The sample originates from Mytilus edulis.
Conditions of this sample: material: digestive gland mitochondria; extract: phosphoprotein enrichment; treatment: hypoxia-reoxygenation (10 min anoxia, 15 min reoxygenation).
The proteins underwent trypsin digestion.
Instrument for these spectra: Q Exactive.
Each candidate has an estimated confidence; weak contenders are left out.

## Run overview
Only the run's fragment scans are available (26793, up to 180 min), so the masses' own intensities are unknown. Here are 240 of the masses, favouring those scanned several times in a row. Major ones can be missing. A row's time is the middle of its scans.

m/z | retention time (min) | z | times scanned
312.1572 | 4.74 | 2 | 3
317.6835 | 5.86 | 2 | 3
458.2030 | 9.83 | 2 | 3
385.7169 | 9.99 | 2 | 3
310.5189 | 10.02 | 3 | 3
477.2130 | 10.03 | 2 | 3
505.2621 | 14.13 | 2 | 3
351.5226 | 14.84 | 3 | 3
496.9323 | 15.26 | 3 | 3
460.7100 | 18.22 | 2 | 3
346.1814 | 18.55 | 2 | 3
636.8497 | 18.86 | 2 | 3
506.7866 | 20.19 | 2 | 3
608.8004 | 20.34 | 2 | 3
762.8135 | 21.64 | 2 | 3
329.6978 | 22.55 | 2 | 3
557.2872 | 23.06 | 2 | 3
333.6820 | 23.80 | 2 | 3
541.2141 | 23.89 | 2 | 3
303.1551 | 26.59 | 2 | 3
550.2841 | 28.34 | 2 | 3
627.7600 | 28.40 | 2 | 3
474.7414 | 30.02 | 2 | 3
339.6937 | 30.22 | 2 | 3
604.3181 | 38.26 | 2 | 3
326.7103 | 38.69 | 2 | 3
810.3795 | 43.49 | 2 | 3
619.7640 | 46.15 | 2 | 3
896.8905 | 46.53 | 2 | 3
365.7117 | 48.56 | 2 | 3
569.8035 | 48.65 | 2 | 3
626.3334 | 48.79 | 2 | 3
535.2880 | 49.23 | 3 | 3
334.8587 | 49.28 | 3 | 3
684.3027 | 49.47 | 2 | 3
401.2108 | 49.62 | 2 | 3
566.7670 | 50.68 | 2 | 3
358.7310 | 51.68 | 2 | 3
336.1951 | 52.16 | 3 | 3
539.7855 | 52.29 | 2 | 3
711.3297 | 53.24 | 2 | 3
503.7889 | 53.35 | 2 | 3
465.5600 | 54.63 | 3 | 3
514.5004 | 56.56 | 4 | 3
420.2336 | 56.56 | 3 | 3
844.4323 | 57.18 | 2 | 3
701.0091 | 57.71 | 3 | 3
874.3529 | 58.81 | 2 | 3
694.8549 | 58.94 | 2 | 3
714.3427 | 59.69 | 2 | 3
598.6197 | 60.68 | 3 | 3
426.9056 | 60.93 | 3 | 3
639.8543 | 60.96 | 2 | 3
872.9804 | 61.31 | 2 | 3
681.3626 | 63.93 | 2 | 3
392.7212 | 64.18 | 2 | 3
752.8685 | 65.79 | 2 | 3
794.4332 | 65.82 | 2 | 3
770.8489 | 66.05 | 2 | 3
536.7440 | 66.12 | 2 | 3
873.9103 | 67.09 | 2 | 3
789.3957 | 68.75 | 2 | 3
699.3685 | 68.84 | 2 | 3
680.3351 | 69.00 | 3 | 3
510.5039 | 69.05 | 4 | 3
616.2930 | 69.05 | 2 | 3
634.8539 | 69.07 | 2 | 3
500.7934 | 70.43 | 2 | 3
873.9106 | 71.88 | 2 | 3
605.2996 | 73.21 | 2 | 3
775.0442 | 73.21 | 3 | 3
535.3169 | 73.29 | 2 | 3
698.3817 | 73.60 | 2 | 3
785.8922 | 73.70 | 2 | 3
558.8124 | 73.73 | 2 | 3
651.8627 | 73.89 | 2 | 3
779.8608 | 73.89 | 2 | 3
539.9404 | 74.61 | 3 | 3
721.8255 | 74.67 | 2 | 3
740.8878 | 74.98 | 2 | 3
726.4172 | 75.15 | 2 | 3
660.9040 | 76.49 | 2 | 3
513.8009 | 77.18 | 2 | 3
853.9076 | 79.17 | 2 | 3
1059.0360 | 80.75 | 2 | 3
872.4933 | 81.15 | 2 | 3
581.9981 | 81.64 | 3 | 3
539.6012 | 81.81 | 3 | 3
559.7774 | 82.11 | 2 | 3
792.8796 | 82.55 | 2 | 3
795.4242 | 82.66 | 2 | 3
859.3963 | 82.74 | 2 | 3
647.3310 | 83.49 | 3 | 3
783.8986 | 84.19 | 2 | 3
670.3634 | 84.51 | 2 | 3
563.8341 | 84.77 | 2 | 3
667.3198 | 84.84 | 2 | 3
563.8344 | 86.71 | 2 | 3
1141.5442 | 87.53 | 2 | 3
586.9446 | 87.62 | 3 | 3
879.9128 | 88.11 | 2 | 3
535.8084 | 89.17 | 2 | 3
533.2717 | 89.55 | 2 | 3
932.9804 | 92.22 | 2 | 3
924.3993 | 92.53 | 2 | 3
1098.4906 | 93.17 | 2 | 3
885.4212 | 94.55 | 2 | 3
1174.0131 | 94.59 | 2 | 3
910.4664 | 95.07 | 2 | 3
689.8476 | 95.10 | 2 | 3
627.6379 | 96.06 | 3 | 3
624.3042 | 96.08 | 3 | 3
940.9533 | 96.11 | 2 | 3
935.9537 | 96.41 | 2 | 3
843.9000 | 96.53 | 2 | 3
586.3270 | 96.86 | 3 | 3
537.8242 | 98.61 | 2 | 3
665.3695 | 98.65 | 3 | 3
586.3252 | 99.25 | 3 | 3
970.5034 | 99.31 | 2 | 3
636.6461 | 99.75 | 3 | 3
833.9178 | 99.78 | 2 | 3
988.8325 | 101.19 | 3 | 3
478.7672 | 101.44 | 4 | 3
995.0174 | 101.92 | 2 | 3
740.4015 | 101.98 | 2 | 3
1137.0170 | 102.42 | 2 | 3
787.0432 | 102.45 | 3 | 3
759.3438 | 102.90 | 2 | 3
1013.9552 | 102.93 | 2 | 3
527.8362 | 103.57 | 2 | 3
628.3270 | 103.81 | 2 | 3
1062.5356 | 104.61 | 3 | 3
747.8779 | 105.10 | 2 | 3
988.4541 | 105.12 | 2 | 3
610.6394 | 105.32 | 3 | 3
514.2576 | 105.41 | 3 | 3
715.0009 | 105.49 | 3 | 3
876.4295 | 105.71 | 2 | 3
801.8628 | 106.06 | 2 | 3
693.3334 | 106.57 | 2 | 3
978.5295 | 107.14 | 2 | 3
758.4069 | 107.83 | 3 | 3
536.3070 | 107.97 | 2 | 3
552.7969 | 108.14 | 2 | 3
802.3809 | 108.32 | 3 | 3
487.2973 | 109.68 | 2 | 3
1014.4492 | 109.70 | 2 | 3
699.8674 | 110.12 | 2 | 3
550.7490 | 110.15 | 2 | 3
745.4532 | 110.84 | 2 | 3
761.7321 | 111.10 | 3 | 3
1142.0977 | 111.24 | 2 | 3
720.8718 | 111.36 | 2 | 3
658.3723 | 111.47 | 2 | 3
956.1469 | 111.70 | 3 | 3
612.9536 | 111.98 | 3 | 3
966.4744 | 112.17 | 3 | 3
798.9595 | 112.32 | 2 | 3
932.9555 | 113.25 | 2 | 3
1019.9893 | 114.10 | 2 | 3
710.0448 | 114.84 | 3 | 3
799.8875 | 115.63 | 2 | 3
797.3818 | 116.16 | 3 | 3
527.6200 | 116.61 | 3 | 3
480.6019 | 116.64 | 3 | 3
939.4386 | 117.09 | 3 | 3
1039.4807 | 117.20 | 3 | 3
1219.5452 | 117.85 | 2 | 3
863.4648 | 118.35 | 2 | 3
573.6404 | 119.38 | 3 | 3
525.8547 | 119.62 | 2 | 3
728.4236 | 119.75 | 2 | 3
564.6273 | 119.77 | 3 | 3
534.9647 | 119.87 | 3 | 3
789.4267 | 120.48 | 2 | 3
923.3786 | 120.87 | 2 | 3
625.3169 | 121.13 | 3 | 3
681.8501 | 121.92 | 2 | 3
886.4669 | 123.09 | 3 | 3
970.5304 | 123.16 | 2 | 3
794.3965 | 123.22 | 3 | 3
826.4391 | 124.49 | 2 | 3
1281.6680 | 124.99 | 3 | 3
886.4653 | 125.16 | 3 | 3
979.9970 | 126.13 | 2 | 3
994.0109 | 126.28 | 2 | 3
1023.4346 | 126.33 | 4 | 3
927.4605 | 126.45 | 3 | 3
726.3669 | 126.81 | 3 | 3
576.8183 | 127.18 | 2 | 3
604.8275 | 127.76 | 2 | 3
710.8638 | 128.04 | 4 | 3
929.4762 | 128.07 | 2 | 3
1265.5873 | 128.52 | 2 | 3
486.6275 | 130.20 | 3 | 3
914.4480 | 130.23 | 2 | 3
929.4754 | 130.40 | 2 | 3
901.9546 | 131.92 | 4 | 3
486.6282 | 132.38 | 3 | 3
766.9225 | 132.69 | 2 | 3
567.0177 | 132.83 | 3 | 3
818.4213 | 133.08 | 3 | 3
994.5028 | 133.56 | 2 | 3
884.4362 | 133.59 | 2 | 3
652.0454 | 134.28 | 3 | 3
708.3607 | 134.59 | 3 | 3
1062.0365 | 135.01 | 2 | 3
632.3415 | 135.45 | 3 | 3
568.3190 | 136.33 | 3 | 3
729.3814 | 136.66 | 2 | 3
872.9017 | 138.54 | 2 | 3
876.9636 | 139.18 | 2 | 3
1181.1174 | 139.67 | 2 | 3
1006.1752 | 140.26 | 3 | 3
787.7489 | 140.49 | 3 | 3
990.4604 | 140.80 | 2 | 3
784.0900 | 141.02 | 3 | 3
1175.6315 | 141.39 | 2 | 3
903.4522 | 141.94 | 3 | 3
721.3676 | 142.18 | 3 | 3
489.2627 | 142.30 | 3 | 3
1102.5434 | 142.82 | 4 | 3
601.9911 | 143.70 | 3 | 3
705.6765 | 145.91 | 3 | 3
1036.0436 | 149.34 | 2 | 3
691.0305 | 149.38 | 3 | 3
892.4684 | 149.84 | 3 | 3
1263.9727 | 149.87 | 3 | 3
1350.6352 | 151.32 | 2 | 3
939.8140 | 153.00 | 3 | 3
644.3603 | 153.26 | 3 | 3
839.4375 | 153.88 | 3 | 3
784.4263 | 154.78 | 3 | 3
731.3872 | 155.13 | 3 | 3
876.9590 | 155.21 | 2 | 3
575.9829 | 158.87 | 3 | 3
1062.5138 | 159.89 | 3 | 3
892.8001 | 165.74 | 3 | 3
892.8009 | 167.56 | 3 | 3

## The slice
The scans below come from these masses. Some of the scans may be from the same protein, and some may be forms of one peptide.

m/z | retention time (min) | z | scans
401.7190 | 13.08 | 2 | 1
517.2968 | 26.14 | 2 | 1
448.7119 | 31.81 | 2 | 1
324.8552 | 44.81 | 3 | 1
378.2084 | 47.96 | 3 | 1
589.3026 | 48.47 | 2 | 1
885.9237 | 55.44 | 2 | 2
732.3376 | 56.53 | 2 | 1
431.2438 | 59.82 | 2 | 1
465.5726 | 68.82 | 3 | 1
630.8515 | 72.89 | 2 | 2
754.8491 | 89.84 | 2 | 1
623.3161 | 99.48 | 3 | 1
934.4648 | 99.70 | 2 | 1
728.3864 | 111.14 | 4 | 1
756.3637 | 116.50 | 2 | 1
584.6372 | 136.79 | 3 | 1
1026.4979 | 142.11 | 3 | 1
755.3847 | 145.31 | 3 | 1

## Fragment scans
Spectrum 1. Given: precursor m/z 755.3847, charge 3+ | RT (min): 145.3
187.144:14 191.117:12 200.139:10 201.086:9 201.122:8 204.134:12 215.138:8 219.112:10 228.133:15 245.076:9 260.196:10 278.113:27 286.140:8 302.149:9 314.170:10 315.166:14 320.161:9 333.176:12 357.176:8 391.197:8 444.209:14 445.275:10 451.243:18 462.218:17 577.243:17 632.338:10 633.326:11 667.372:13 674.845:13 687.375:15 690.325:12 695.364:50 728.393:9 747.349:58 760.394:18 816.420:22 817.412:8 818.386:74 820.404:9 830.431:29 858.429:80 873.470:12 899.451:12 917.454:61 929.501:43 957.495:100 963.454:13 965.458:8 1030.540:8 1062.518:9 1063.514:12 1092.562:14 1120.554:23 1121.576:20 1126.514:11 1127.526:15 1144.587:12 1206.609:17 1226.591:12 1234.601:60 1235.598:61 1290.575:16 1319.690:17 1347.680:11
Fragment ions:
ion	m/z
y2	204.134
y3	333.176
y4	462.218
y5	577.243
y6	690.325
y7	747.349
y8	818.386
y9	917.454
y10	1030.540
y11	1144.587
b3	451.243
b5	695.364
b6	858.429
b7	957.495
b8	1120.554
b9	1234.601
b10	1347.680
y3-H2O	315.166
y4-H2O	444.209
y9-H2O	899.451
a5	667.372
a6	830.431
a7	929.501
a8	1092.562
a9	1206.609
a10	1319.690
internal NI-CO	200.139
internal NI	228.133
internal DE	245.076
internal YN	278.113
internal GLD	286.140
internal AGLD	357.176
internal YNI	391.197
b9+i	1235.598
Best hit: RFFPFYVYNIVAGLDEEGK, probability 99%
Source protein: Proteasome subunit beta (MEDL_14740, A0A8S3QZD1)

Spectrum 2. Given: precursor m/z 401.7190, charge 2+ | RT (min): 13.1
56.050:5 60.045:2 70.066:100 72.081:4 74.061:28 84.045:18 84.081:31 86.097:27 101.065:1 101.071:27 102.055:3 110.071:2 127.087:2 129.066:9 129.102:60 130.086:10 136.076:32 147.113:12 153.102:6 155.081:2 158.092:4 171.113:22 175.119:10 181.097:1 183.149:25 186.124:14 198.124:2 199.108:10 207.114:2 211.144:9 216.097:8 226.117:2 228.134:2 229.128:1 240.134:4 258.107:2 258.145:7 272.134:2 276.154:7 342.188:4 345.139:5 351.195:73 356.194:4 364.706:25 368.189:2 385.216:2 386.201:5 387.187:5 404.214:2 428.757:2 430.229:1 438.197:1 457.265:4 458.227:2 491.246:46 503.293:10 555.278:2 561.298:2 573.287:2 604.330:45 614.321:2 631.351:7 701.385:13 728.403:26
Fragment ions:
ion	m/z
y1	147.113
y2	276.154
y3	404.214
y4	491.246
y5	604.330
y6	701.385
y6²⁺	351.195
b2	199.108
y1-H2O	129.102
y1-NH3	130.086
y2-H2O	258.145
y3-H2O	386.201
y3-NH3	387.187
y6-H2O²⁺	342.188
b2-H2O	181.097
a1	74.061
a2	171.113
internal PL-CO	183.149
internal PL	211.144
internal SQ	216.097
internal QE	258.107
internal SQE	345.139
internal LSQE	458.227
internal PLSQE	555.278
Imm-S	60.045
Imm-P	70.066
Imm-E-H2O	84.045
Imm-K-NH3	84.081
Imm-L/I	86.097
Imm-Q	101.071
Imm-E	102.055
Best hit: TPLSQEK, probability 99%
Source protein: Proteasome subunit beta (MEDL_14740, A0A8S3QZD1)

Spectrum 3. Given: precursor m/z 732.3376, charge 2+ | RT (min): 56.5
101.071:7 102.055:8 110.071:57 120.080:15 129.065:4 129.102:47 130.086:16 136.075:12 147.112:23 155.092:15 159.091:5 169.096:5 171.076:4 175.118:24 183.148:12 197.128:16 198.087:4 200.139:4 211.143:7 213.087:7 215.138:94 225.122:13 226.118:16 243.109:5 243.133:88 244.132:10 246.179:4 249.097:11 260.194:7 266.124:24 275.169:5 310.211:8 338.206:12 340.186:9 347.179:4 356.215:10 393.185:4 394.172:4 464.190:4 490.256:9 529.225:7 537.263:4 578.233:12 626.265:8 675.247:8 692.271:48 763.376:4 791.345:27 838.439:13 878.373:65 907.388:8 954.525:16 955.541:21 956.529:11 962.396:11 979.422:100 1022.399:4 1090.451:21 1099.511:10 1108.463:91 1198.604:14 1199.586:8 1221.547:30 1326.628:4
Fragment ions:
ion	m/z
y1	175.118
y3	464.190
y4	578.233
y5	692.271
y6	791.345
y7	878.373
y8	979.422
y9	1108.463
y10	1221.547
b2	243.133
b3	356.215
y5-NH3	675.247
y8-NH3	962.396
y9-H2O	1090.451
b2-H2O	225.122
b3-H2O	338.206
a1	102.055
a2	215.138
Best hit: ELIETSVNNC(+57.02)ER, probability 90%
Source protein: Torsin (MEDL_64158, A0A8S3V417)

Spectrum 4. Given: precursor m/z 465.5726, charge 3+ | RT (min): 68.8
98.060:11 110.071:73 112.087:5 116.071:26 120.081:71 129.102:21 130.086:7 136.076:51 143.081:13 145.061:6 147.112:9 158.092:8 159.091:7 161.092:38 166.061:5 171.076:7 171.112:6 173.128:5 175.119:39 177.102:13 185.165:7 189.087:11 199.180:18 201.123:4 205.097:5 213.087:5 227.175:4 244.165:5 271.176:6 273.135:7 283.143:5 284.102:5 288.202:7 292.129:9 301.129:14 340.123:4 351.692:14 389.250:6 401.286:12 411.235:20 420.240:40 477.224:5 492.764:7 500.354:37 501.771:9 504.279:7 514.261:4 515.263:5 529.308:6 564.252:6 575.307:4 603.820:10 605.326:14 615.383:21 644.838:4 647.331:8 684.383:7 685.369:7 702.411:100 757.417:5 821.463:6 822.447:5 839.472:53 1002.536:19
Fragment ions:
ion	m/z
y1	175.119
y2	288.202
y3	401.286
y4	500.354
y5	615.383
y6	702.411
y7	839.472
y7²⁺	420.240
y8	1002.536
y8²⁺	501.771
y9²⁺	575.307
y10²⁺	603.820
y11²⁺	647.331
b2	189.087
y1-NH3	158.092
y2-NH3	271.176
y7-H2O	821.463
y7-NH3	822.447
y7-H2O²⁺	411.235
y8-H2O²⁺	492.764
b2-H2O	171.076
a2	161.092
internal SG	145.061
internal GF-CO	177.102
internal LL-CO	199.180
internal GF	205.097
internal LL	227.175
internal YH-CO	273.135
internal SGF	292.129
internal YH	301.129
internal HSD	340.123
Imm-H	110.071
Imm-R-NH3	112.087
Imm-F	120.081
Imm-Y	136.076
Best hit: TSGFYHSDVLLR, probability 99%
Source protein: Torsin (MEDL_64158, A0A8S3V417)

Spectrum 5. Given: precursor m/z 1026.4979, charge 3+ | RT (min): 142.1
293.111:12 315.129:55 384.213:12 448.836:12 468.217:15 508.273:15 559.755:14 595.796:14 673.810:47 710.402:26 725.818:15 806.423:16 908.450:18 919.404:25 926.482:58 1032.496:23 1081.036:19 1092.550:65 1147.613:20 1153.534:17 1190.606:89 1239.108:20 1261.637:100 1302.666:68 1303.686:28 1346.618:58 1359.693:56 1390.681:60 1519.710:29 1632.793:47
Fragment ions:
ion	m/z
y5	710.402
y7	926.482
y9	1190.606
y9²⁺	595.796
y10	1261.637
y11	1390.681
y12	1519.710
y13	1632.793
b3	315.129
b10²⁺	559.755
b12	1346.618
b12²⁺	673.810
b5-NH3	468.217
Best hit: NAEIGNKDFELDVLEEAYTSEHWLVR, probability 90%
Source protein: Dolichyl-diphosphooligosaccharide--protein glycosyltransferase subunit STT3A (MEDL_68495, A0A8S3VH14)

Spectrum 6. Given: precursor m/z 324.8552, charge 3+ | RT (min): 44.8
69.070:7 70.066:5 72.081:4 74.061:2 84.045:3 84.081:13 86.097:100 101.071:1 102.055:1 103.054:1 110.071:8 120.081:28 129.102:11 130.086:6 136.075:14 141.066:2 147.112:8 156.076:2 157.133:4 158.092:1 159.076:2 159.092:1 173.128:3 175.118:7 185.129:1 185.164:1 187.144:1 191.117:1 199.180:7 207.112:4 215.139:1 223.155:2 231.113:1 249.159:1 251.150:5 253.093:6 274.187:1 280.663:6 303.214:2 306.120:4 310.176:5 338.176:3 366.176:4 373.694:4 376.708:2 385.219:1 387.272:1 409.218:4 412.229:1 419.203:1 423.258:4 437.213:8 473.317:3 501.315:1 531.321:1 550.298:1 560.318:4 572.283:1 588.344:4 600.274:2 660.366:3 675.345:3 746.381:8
Fragment ions:
ion	m/z
y1	147.112
y1²⁺	74.061
y2	310.176
y3	423.258
y4	560.318
y4²⁺	280.663
y5	675.345
y5²⁺	338.176
y6	746.381
y6²⁺	373.694
b5	550.298
y1-H2O	129.102
y1-NH3	130.086
a2	199.180
internal IA-CO	157.133
internal IA	185.129
internal HL-CO	223.155
internal HL	251.150
internal DH	253.093
internal DHL	366.176
internal IADH	437.213
Imm-K-NH3	84.081
Imm-L/I	86.097
Imm-H	110.071
Imm-Y	136.075
Best hit: IIADHLYK, probability 99%
Source protein: Torsin (MEDL_64158, A0A8S3V417)

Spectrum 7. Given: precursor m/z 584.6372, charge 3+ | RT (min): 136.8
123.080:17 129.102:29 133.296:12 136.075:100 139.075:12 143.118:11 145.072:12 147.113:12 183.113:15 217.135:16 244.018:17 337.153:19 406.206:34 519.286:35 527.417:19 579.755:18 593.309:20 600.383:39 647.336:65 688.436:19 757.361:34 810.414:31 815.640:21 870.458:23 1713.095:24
Fragment ions: none made
Best hit: unidentified

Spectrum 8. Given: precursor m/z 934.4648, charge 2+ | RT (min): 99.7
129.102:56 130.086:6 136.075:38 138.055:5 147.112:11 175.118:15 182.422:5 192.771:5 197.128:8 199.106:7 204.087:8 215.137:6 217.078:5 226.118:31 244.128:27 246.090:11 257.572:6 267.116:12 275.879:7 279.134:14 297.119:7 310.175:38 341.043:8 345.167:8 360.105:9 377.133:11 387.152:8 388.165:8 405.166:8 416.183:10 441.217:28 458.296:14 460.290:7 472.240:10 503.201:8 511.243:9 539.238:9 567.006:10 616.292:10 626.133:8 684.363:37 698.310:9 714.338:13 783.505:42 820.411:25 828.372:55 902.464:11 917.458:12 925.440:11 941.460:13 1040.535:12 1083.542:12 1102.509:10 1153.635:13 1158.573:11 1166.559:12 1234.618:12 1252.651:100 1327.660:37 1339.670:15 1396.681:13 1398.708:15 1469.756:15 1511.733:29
Fragment ions:
ion	m/z
y1	147.112
y2	310.175
y3	441.217
y5	714.338
y6	828.372
y7	941.460
y10	1252.651
y11	1339.670
y12	1396.681
y13	1511.733
y14²⁺	820.411
b4	472.240
b6	616.292
y1-H2O	129.102
y1-NH3	130.086
y10-H2O	1234.618
b5-H2O	511.243
internal TL-H2O	197.128
internal PT	199.106
internal TL	215.137
internal DK	244.128
internal LNC(+57.02)	388.165
Imm-Y	136.075
Best hit: IDKDGSPTLLNC(+57.02)LMYK, probability 99%
Source protein: Dolichyl-diphosphooligosaccharide--protein glycosyltransferase subunit STT3A (MEDL_68495, A0A8S3VH14)

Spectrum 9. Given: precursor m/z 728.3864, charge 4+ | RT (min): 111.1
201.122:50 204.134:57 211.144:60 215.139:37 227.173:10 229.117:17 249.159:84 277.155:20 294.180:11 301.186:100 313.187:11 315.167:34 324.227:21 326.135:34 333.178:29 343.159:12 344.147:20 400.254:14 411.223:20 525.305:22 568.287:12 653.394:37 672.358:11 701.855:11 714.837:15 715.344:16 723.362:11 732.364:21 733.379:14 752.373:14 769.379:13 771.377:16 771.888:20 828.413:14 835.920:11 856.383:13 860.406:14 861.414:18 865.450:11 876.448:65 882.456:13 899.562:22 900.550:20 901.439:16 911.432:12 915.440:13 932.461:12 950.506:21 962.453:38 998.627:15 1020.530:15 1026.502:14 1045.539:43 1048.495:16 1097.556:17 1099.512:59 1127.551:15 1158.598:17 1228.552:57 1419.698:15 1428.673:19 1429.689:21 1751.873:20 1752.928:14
Fragment ions:
ion	m/z
y2	204.134
y3	333.178
y6	732.364
y7	861.414
y8	962.453
y9	1099.512
y10	1228.552
y12	1428.673
y12²⁺	714.837
y13²⁺	771.377
y15	1751.873
y15²⁺	876.448
b2	277.155
b9	1045.539
b10	1158.598
y3-H2O	315.167
y6-NH3	715.344
a2	249.159
internal LS	201.122
internal PL	211.144
internal IT	215.139
internal LI	227.173
internal VE	229.117
internal LPL	324.227
internal NVE	343.159
internal PLSNL	525.305
y12+i	1429.689
Best hit: IYNDKPLSNLPLITVEHTEWNVEGK isolated at M+1, probability 98%
Source protein: Arpin (MEDL_53090, A0A8S3U5H9)

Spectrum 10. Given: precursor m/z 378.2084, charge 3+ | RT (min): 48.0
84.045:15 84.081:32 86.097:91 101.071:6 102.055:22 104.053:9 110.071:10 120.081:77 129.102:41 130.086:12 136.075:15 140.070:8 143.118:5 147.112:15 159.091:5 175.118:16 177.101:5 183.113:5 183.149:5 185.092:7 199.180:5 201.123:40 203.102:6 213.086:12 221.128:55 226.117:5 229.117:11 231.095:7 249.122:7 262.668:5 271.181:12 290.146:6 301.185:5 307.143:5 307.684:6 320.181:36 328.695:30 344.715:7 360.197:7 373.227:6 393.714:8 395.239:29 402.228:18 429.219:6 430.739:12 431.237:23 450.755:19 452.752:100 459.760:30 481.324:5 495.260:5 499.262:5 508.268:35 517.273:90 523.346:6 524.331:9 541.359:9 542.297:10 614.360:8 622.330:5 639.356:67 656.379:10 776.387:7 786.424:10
Fragment ions:
ion	m/z
y2	290.146
y5	656.379
y5²⁺	328.695
y6²⁺	402.228
y7²⁺	452.752
y8²⁺	517.273
b2	229.117
y3-NH3	429.219
y5-NH3	639.356
y5-NH3²⁺	320.181
y6-NH3	786.424
y6-NH3²⁺	393.714
y8-H2O²⁺	508.268
a2	201.123
internal ET-CO	203.102
internal ET-H2O	213.086
internal TF-CO	221.128
internal ET	231.095
internal TF	249.122
internal PLRR	523.346
Imm-E-H2O	84.045
Imm-L/I	86.097
Imm-E	102.055
Imm-F	120.081
Best hit: VETFPLRRD, probability 99%
Source protein: Proteasome subunit beta (MEDL_14740, A0A8S3QZD1)

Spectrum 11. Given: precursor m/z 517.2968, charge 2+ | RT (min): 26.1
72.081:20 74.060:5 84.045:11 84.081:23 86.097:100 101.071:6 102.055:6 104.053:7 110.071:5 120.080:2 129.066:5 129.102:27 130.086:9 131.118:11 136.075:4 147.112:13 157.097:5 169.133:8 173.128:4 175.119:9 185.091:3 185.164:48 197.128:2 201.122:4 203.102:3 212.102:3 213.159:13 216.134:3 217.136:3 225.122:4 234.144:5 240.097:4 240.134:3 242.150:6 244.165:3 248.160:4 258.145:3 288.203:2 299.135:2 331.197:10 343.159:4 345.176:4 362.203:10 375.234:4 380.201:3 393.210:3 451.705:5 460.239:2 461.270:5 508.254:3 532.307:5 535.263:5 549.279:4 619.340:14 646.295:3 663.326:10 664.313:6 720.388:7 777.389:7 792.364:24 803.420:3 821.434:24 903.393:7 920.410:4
Fragment ions:
ion	m/z
y1	147.112
y2	248.160
y3	362.203
y4	461.270
y5	532.307
y6	619.340
y7	720.388
y8	821.434
b2	213.159
y1-H2O	129.102
y1-NH3	130.086
y3-NH3	345.176
y5-NH3²⁺	258.145
y8-H2O	803.420
a2	185.164
internal VT-CO	173.128
internal TT-H2O	185.091
internal VT	201.122
internal TT	203.102
Imm-V	72.081
Imm-T	74.060
Imm-K-NH3	84.081
Imm-L/I	86.097
Best hit: LVTTSAVNTK, probability 99%
Source protein: Torsin (MEDL_64158, A0A8S3V417)

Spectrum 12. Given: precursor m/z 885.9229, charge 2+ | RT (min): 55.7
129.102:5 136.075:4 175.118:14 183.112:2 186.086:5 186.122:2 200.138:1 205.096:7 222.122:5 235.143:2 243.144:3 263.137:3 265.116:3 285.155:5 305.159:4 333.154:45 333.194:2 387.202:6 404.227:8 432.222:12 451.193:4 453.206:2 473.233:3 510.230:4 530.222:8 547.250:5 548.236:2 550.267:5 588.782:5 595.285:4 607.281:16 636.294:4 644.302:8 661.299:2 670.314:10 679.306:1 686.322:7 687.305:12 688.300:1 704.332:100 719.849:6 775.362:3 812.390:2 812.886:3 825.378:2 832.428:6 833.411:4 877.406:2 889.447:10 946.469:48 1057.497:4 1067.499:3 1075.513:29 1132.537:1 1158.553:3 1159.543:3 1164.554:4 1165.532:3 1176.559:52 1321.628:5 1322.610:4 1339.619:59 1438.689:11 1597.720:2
Fragment ions:
ion	m/z
y1	175.118
y3	453.206
y4	510.230
y5	607.281
y6	704.332
y7	832.428
y8	889.447
y9	946.469
y10	1075.513
y11	1176.559
y11²⁺	588.782
y12	1339.619
y12²⁺	670.314
y13	1438.689
y13²⁺	719.849
y15²⁺	812.390
b2	205.096
b3	333.154
b4	432.222
b5	595.285
b7	825.378
b11	1164.554
y6-H2O	686.322
y6-NH3	687.305
y10-H2O	1057.497
y11-H2O	1158.553
y11-NH3	1159.543
y14-NH3²⁺	775.362
b6-NH3	679.306
a3	305.159
a4	404.227
prec-NH3²⁺	877.406
internal GQ	186.086
internal GK	186.122
internal VY-CO	235.143
internal GGK	243.144
internal VY	263.137
internal YT	265.116
internal GQV	285.155
internal PPGYD	530.222
Imm-Y	136.075
y15²⁺+i	812.886
Best hit: FGQVYTEGGKPPGYDR, probability 99%
Source protein: Dolichyl-diphosphooligosaccharide--protein glycosyltransferase subunit STT3A (MEDL_68495, A0A8S3VH14)

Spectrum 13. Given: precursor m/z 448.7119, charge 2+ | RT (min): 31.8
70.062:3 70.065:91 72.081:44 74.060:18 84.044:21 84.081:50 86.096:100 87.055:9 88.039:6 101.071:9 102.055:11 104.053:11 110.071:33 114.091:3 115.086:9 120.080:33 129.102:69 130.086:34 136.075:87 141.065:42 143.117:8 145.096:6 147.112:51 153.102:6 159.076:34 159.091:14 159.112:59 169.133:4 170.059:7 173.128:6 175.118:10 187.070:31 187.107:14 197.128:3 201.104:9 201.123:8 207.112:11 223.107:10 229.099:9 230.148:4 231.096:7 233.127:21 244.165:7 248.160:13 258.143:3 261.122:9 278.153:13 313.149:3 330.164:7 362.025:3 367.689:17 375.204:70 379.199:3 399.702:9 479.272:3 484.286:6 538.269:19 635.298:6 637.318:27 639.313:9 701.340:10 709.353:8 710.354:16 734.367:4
Fragment ions:
ion	m/z
y1	147.112
y2	278.153
y3	375.204
y4	538.269
y5	639.313
y6	710.354
b2	187.070
y1-H2O	129.102
y1-NH3	130.086
y2-NH3	261.122
a2	159.076
Imm-P	70.065
Imm-T	74.060
Imm-K-NH3	84.081
Imm-D	88.039
Imm-M	104.053
Imm-Y	136.075
Best hit: ADATYPMK, probability 99%
Source protein: Dolichyl-diphosphooligosaccharide--protein glycosyltransferase subunit STT3A (MEDL_68495, A0A8S3VH14)

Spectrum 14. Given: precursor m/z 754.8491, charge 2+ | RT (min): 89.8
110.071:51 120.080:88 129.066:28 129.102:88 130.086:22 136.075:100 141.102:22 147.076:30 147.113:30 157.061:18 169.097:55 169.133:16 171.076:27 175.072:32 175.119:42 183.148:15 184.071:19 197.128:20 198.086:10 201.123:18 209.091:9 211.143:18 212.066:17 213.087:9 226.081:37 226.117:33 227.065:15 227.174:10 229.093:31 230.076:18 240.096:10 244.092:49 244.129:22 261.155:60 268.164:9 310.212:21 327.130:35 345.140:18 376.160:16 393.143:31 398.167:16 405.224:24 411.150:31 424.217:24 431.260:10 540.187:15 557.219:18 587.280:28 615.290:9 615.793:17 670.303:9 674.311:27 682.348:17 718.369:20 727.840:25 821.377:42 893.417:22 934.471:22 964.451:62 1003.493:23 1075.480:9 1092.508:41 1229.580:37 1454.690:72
Fragment ions:
ion	m/z
y1	147.113
y2	261.155
y3	424.217
y4	587.280
y5	674.311
y6	821.377
y7	934.471
b2	244.092
b3	345.140
y1-H2O	129.102
y1-NH3	130.086
y2-NH3	244.129
b2-H2O	226.081
b2-NH3	227.065
b3-H2O	327.130
b5-H2O	557.219
b6-H2O	670.303
internal FSY	398.167
Imm-F	120.080
Imm-Y	136.075
Best hit: QDTTEIFSYYNK, probability 99%
Source protein: Immunoglobulin V-set domain-containing protein (MEDL_24508, A0A8S3RLU0)

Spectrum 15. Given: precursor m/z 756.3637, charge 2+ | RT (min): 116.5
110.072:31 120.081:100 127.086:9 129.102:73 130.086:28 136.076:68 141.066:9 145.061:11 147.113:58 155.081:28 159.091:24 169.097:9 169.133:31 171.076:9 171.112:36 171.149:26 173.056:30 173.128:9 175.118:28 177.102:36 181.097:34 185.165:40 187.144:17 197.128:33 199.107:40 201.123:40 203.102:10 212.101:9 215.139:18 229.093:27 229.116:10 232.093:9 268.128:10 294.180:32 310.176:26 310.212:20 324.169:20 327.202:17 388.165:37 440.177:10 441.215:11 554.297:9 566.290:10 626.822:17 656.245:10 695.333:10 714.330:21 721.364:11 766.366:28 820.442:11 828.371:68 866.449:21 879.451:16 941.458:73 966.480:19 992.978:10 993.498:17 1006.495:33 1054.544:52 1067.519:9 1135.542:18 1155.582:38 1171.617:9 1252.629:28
Compared with scan 8, this peptide measures about 356.20 Da lighter. Shared peaks include scan 8's y1, y2, y3, y5, y6, y7 and y10.
Fragment ions:
ion	m/z
y1	147.113
y2	310.176
y3	441.215
y4	554.297
y5	714.330
y6	828.371
y7	941.458
y8	1054.544
y9	1155.582
y10	1252.629
y10²⁺	626.822
b2	173.056
y1-H2O	129.102
y1-NH3	130.086
b5-H2O	440.177
a2	145.061
a3	232.093
internal LNC(+57.02)	388.165
Imm-Y	136.076
Best hit: DGSPTLLNC(+57.02)LMYK, probability 99%
Source protein: Dolichyl-diphosphooligosaccharide--protein glycosyltransferase subunit STT3A (MEDL_68495, A0A8S3VH14)

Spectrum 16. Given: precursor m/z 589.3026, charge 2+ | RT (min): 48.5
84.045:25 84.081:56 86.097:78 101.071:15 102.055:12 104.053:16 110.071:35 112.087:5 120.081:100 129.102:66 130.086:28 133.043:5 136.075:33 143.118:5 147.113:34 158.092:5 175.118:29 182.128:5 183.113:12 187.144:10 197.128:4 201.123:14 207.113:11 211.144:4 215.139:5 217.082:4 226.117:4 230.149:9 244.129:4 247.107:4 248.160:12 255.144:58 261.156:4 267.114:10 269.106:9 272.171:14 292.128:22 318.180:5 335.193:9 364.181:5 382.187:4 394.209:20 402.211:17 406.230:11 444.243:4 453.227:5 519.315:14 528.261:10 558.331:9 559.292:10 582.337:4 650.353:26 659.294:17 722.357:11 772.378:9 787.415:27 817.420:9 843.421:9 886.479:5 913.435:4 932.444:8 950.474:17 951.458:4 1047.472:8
Fragment ions:
ion	m/z
y1	147.113
y2	248.160
y3	335.193
y4	406.230
y5	519.315
y6	650.353
y7	787.415
y7²⁺	394.209
y8	886.479
b3	292.128
b5	528.261
b6	659.294
b7	772.378
b8	843.421
y1-H2O	129.102
y1-NH3	130.086
y2-H2O	230.149
internal HM	269.106
internal HMI	382.187
internal HMIA	453.227
Imm-K-NH3	84.081
Imm-L/I	86.097
Imm-M	104.053
Imm-H	110.071
Imm-F	120.081
Best hit: SGFVHMIASTK, probability 99%
Source protein: Torsin (MEDL_64158, A0A8S3V417)

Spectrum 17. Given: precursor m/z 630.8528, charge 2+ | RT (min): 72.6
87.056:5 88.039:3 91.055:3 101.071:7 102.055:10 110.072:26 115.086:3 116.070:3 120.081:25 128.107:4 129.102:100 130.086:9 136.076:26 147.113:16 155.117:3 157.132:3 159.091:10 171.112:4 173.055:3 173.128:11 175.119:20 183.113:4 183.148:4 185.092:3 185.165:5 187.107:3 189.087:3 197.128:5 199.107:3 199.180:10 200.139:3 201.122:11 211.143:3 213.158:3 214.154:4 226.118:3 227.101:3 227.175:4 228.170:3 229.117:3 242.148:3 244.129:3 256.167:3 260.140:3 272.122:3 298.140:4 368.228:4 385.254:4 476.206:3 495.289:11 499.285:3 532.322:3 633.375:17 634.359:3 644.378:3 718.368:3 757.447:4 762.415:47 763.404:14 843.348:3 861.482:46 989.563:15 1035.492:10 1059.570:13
Fragment ions:
ion	m/z
y1	175.119
y3	385.254
y4	532.322
y5	633.375
y6	762.415
y7	861.482
y8	989.563
y8²⁺	495.289
b2	173.055
b3	272.122
b5	499.285
y3-NH3	368.228
a1	88.039
a3	244.129
Imm-E	102.055
Imm-F	120.081
Best hit: DGVKVETFPLR, probability 99%
Source protein: Proteasome subunit beta (MEDL_14740, A0A8S3QZD1)

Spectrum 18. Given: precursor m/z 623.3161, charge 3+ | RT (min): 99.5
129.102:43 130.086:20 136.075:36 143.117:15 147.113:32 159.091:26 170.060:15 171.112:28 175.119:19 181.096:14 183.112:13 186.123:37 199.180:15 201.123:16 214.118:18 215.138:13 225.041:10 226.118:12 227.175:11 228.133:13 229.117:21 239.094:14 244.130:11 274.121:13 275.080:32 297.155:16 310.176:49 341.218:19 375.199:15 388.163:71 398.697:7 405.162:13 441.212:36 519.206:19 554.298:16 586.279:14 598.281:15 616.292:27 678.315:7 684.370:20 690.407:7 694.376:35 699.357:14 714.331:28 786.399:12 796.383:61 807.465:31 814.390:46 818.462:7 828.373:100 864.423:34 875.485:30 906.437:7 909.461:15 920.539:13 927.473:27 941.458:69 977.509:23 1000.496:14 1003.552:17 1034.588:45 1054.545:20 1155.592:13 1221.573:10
The same neutral mass as scan 8, at another charge and at about the same time. Shared peaks include scan 8's b6, y1, y2, y3, y5, y6 and y7.
Fragment ions:
ion	m/z
y1	147.113
y2	310.176
y3	441.212
y4	554.298
y5	714.331
y6	828.373
y7	941.458
y8	1054.545
y9	1155.592
b2	229.117
b6	616.292
b8	814.390
b9	927.473
y1-H2O	129.102
y1-NH3	130.086
b6-H2O	598.281
b8-H2O	796.383
b8-H2O²⁺	398.697
b9-H2O	909.461
a2	201.123
a8	786.399
internal LL-CO	199.180
internal TL	215.138
internal LL	227.175
internal LN	228.133
internal DK	244.130
internal C(+57.02)L	274.121
internal NC(+57.02)	275.080
internal LLN	341.218
internal LNC(+57.02)	388.163
internal C(+57.02)LM	405.162
internal NC(+57.02)LM	519.206
Imm-Y	136.075
Best hit: IDKDGSPTLLNC(+57.02)LMYK, probability 99%
Source protein: Dolichyl-diphosphooligosaccharide--protein glycosyltransferase subunit STT3A (MEDL_68495, A0A8S3VH14)

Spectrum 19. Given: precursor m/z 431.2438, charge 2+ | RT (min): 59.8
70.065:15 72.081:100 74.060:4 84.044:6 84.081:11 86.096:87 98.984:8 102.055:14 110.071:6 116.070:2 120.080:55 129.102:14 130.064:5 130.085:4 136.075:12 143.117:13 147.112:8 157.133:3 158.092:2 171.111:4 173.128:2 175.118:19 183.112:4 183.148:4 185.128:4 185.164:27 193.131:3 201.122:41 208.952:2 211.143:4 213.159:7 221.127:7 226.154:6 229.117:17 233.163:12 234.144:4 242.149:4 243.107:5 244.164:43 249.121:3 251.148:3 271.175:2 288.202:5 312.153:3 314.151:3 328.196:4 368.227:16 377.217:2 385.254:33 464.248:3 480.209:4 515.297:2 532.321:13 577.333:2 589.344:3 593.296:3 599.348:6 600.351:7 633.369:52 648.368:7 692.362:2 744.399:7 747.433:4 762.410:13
Compared with scan 17, the neutral mass is about 399.22 Da lighter. Shared peaks include that scan's y1, y3, y4, y5 and y6.
Fragment ions:
ion	m/z
y1	175.118
y2	288.202
y3	385.254
y4	532.321
y5	633.369
y6	762.410
b2	229.117
y1-NH3	158.092
y2-NH3	271.175
y3-NH3	368.227
y4-NH3	515.297
y6-H2O	744.399
b3-H2O	312.153
a2	201.122
internal PL-CO	183.148
internal PL	211.143
internal TF-CO	221.127
internal TF	249.121
Imm-P	70.065
Imm-V	72.081
Imm-T	74.060
Imm-E-H2O	84.044
Imm-L/I	86.096
Imm-E	102.055
Imm-F	120.080
Best hit: VETFPLR, probability 99%
Source protein: Proteasome subunit beta (MEDL_14740, A0A8S3QZD1)

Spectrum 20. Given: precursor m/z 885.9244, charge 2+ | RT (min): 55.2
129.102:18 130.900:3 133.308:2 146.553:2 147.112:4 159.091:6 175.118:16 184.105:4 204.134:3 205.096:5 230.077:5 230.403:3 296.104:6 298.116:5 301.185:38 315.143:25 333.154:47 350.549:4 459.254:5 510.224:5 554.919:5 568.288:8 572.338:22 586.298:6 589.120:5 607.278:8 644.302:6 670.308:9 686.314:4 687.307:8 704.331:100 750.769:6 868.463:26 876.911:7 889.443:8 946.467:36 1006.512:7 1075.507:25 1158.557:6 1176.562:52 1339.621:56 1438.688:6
The same precursor as scan 12. Recurring here: that scan's y6, y8, y9, y10, y11, y12, y12²⁺ and y13.
Fragment ions:
ion	m/z
y1	175.118
y4	510.224
y5	607.278
y6	704.331
y8	889.443
y9	946.467
y10	1075.507
y11	1176.562
y12	1339.621
y12²⁺	670.308
y13	1438.688
b2	205.096
b3	333.154
y6-H2O	686.314
y6-NH3	687.307
y11-H2O	1158.557
b3-H2O	315.143
prec-H2O²⁺	876.911
Best hit: FGQVYTEGGKPPGYDR, probability 99%
Source protein: Dolichyl-diphosphooligosaccharide--protein glycosyltransferase subunit STT3A (MEDL_68495, A0A8S3VH14)

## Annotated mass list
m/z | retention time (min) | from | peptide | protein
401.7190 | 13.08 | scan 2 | TPLSQEK | Proteasome subunit beta (A0A8S3QZD1)
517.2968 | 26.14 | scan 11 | LVTTSAVNTK | Torsin (A0A8S3V417)
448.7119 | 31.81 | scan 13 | ADATYPMK | Dolichyl-diphosphooligosaccharide--protein glycosyltransferase subunit STT3A (A0A8S3VH14)
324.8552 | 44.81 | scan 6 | IIADHLYK | Torsin (A0A8S3V417)
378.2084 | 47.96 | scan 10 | VETFPLRRD | Proteasome subunit beta (A0A8S3QZD1)
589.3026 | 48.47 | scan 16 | SGFVHMIASTK | Torsin (A0A8S3V417)
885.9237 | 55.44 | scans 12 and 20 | FGQVYTEGGKPPGYDR | Dolichyl-diphosphooligosaccharide--protein glycosyltransferase subunit STT3A (A0A8S3VH14)
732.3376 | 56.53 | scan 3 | ELIETSVNNC(+57.02)ER | Torsin (A0A8S3V417)
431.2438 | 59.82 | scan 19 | VETFPLR | Proteasome subunit beta (A0A8S3QZD1)
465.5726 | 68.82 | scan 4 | TSGFYHSDVLLR | Torsin (A0A8S3V417)
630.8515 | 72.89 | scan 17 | DGVKVETFPLR | Proteasome subunit beta (A0A8S3QZD1)
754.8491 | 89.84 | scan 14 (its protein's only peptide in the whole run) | QDTTEIFSYYNK | Immunoglobulin V-set domain-containing protein (A0A8S3RLU0) (rests on one peptide)
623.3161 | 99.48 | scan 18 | IDKDGSPTLLNC(+57.02)LMYK | Dolichyl-diphosphooligosaccharide--protein glycosyltransferase subunit STT3A (A0A8S3VH14)
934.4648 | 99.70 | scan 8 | IDKDGSPTLLNC(+57.02)LMYK | Dolichyl-diphosphooligosaccharide--protein glycosyltransferase subunit STT3A (A0A8S3VH14)
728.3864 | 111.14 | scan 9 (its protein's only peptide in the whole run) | IYNDKPLSNLPLITVEHTEWNVEGK isolated at M+1 | Arpin (A0A8S3U5H9) (rests on one peptide)
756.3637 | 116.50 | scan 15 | DGSPTLLNC(+57.02)LMYK | Dolichyl-diphosphooligosaccharide--protein glycosyltransferase subunit STT3A (A0A8S3VH14)
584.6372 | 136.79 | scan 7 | no label | -
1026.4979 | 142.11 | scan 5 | NAEIGNKDFELDVLEEAYTSEHWLVR | Dolichyl-diphosphooligosaccharide--protein glycosyltransferase subunit STT3A (A0A8S3VH14)
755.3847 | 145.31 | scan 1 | RFFPFYVYNIVAGLDEEGK | Proteasome subunit beta (A0A8S3QZD1)

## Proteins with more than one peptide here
- Scans 1, 2, 10, 17 and 19: 5 peptides of Proteasome subunit beta (MEDL_14740, A0A8S3QZD1). These scans cover residues 120-138, 184-190 and 221-233 of its 233 residues.
- Scans 3, 4, 6, 11 and 16: 5 peptides of Torsin (MEDL_64158, A0A8S3V417). These scans cover residues 119-126, 131-141, 158-169 and 244-265 of its 343 residues.
- Scans 5, 8, 12, 13, 15, 18 and 20: 5 peptides of Dolichyl-diphosphooligosaccharide--protein glycosyltransferase subunit STT3A (MEDL_68495, A0A8S3VH14). These scans cover residues 844-851, 1024-1039, 1045-1060 and 1063-1088 of its 1100 residues.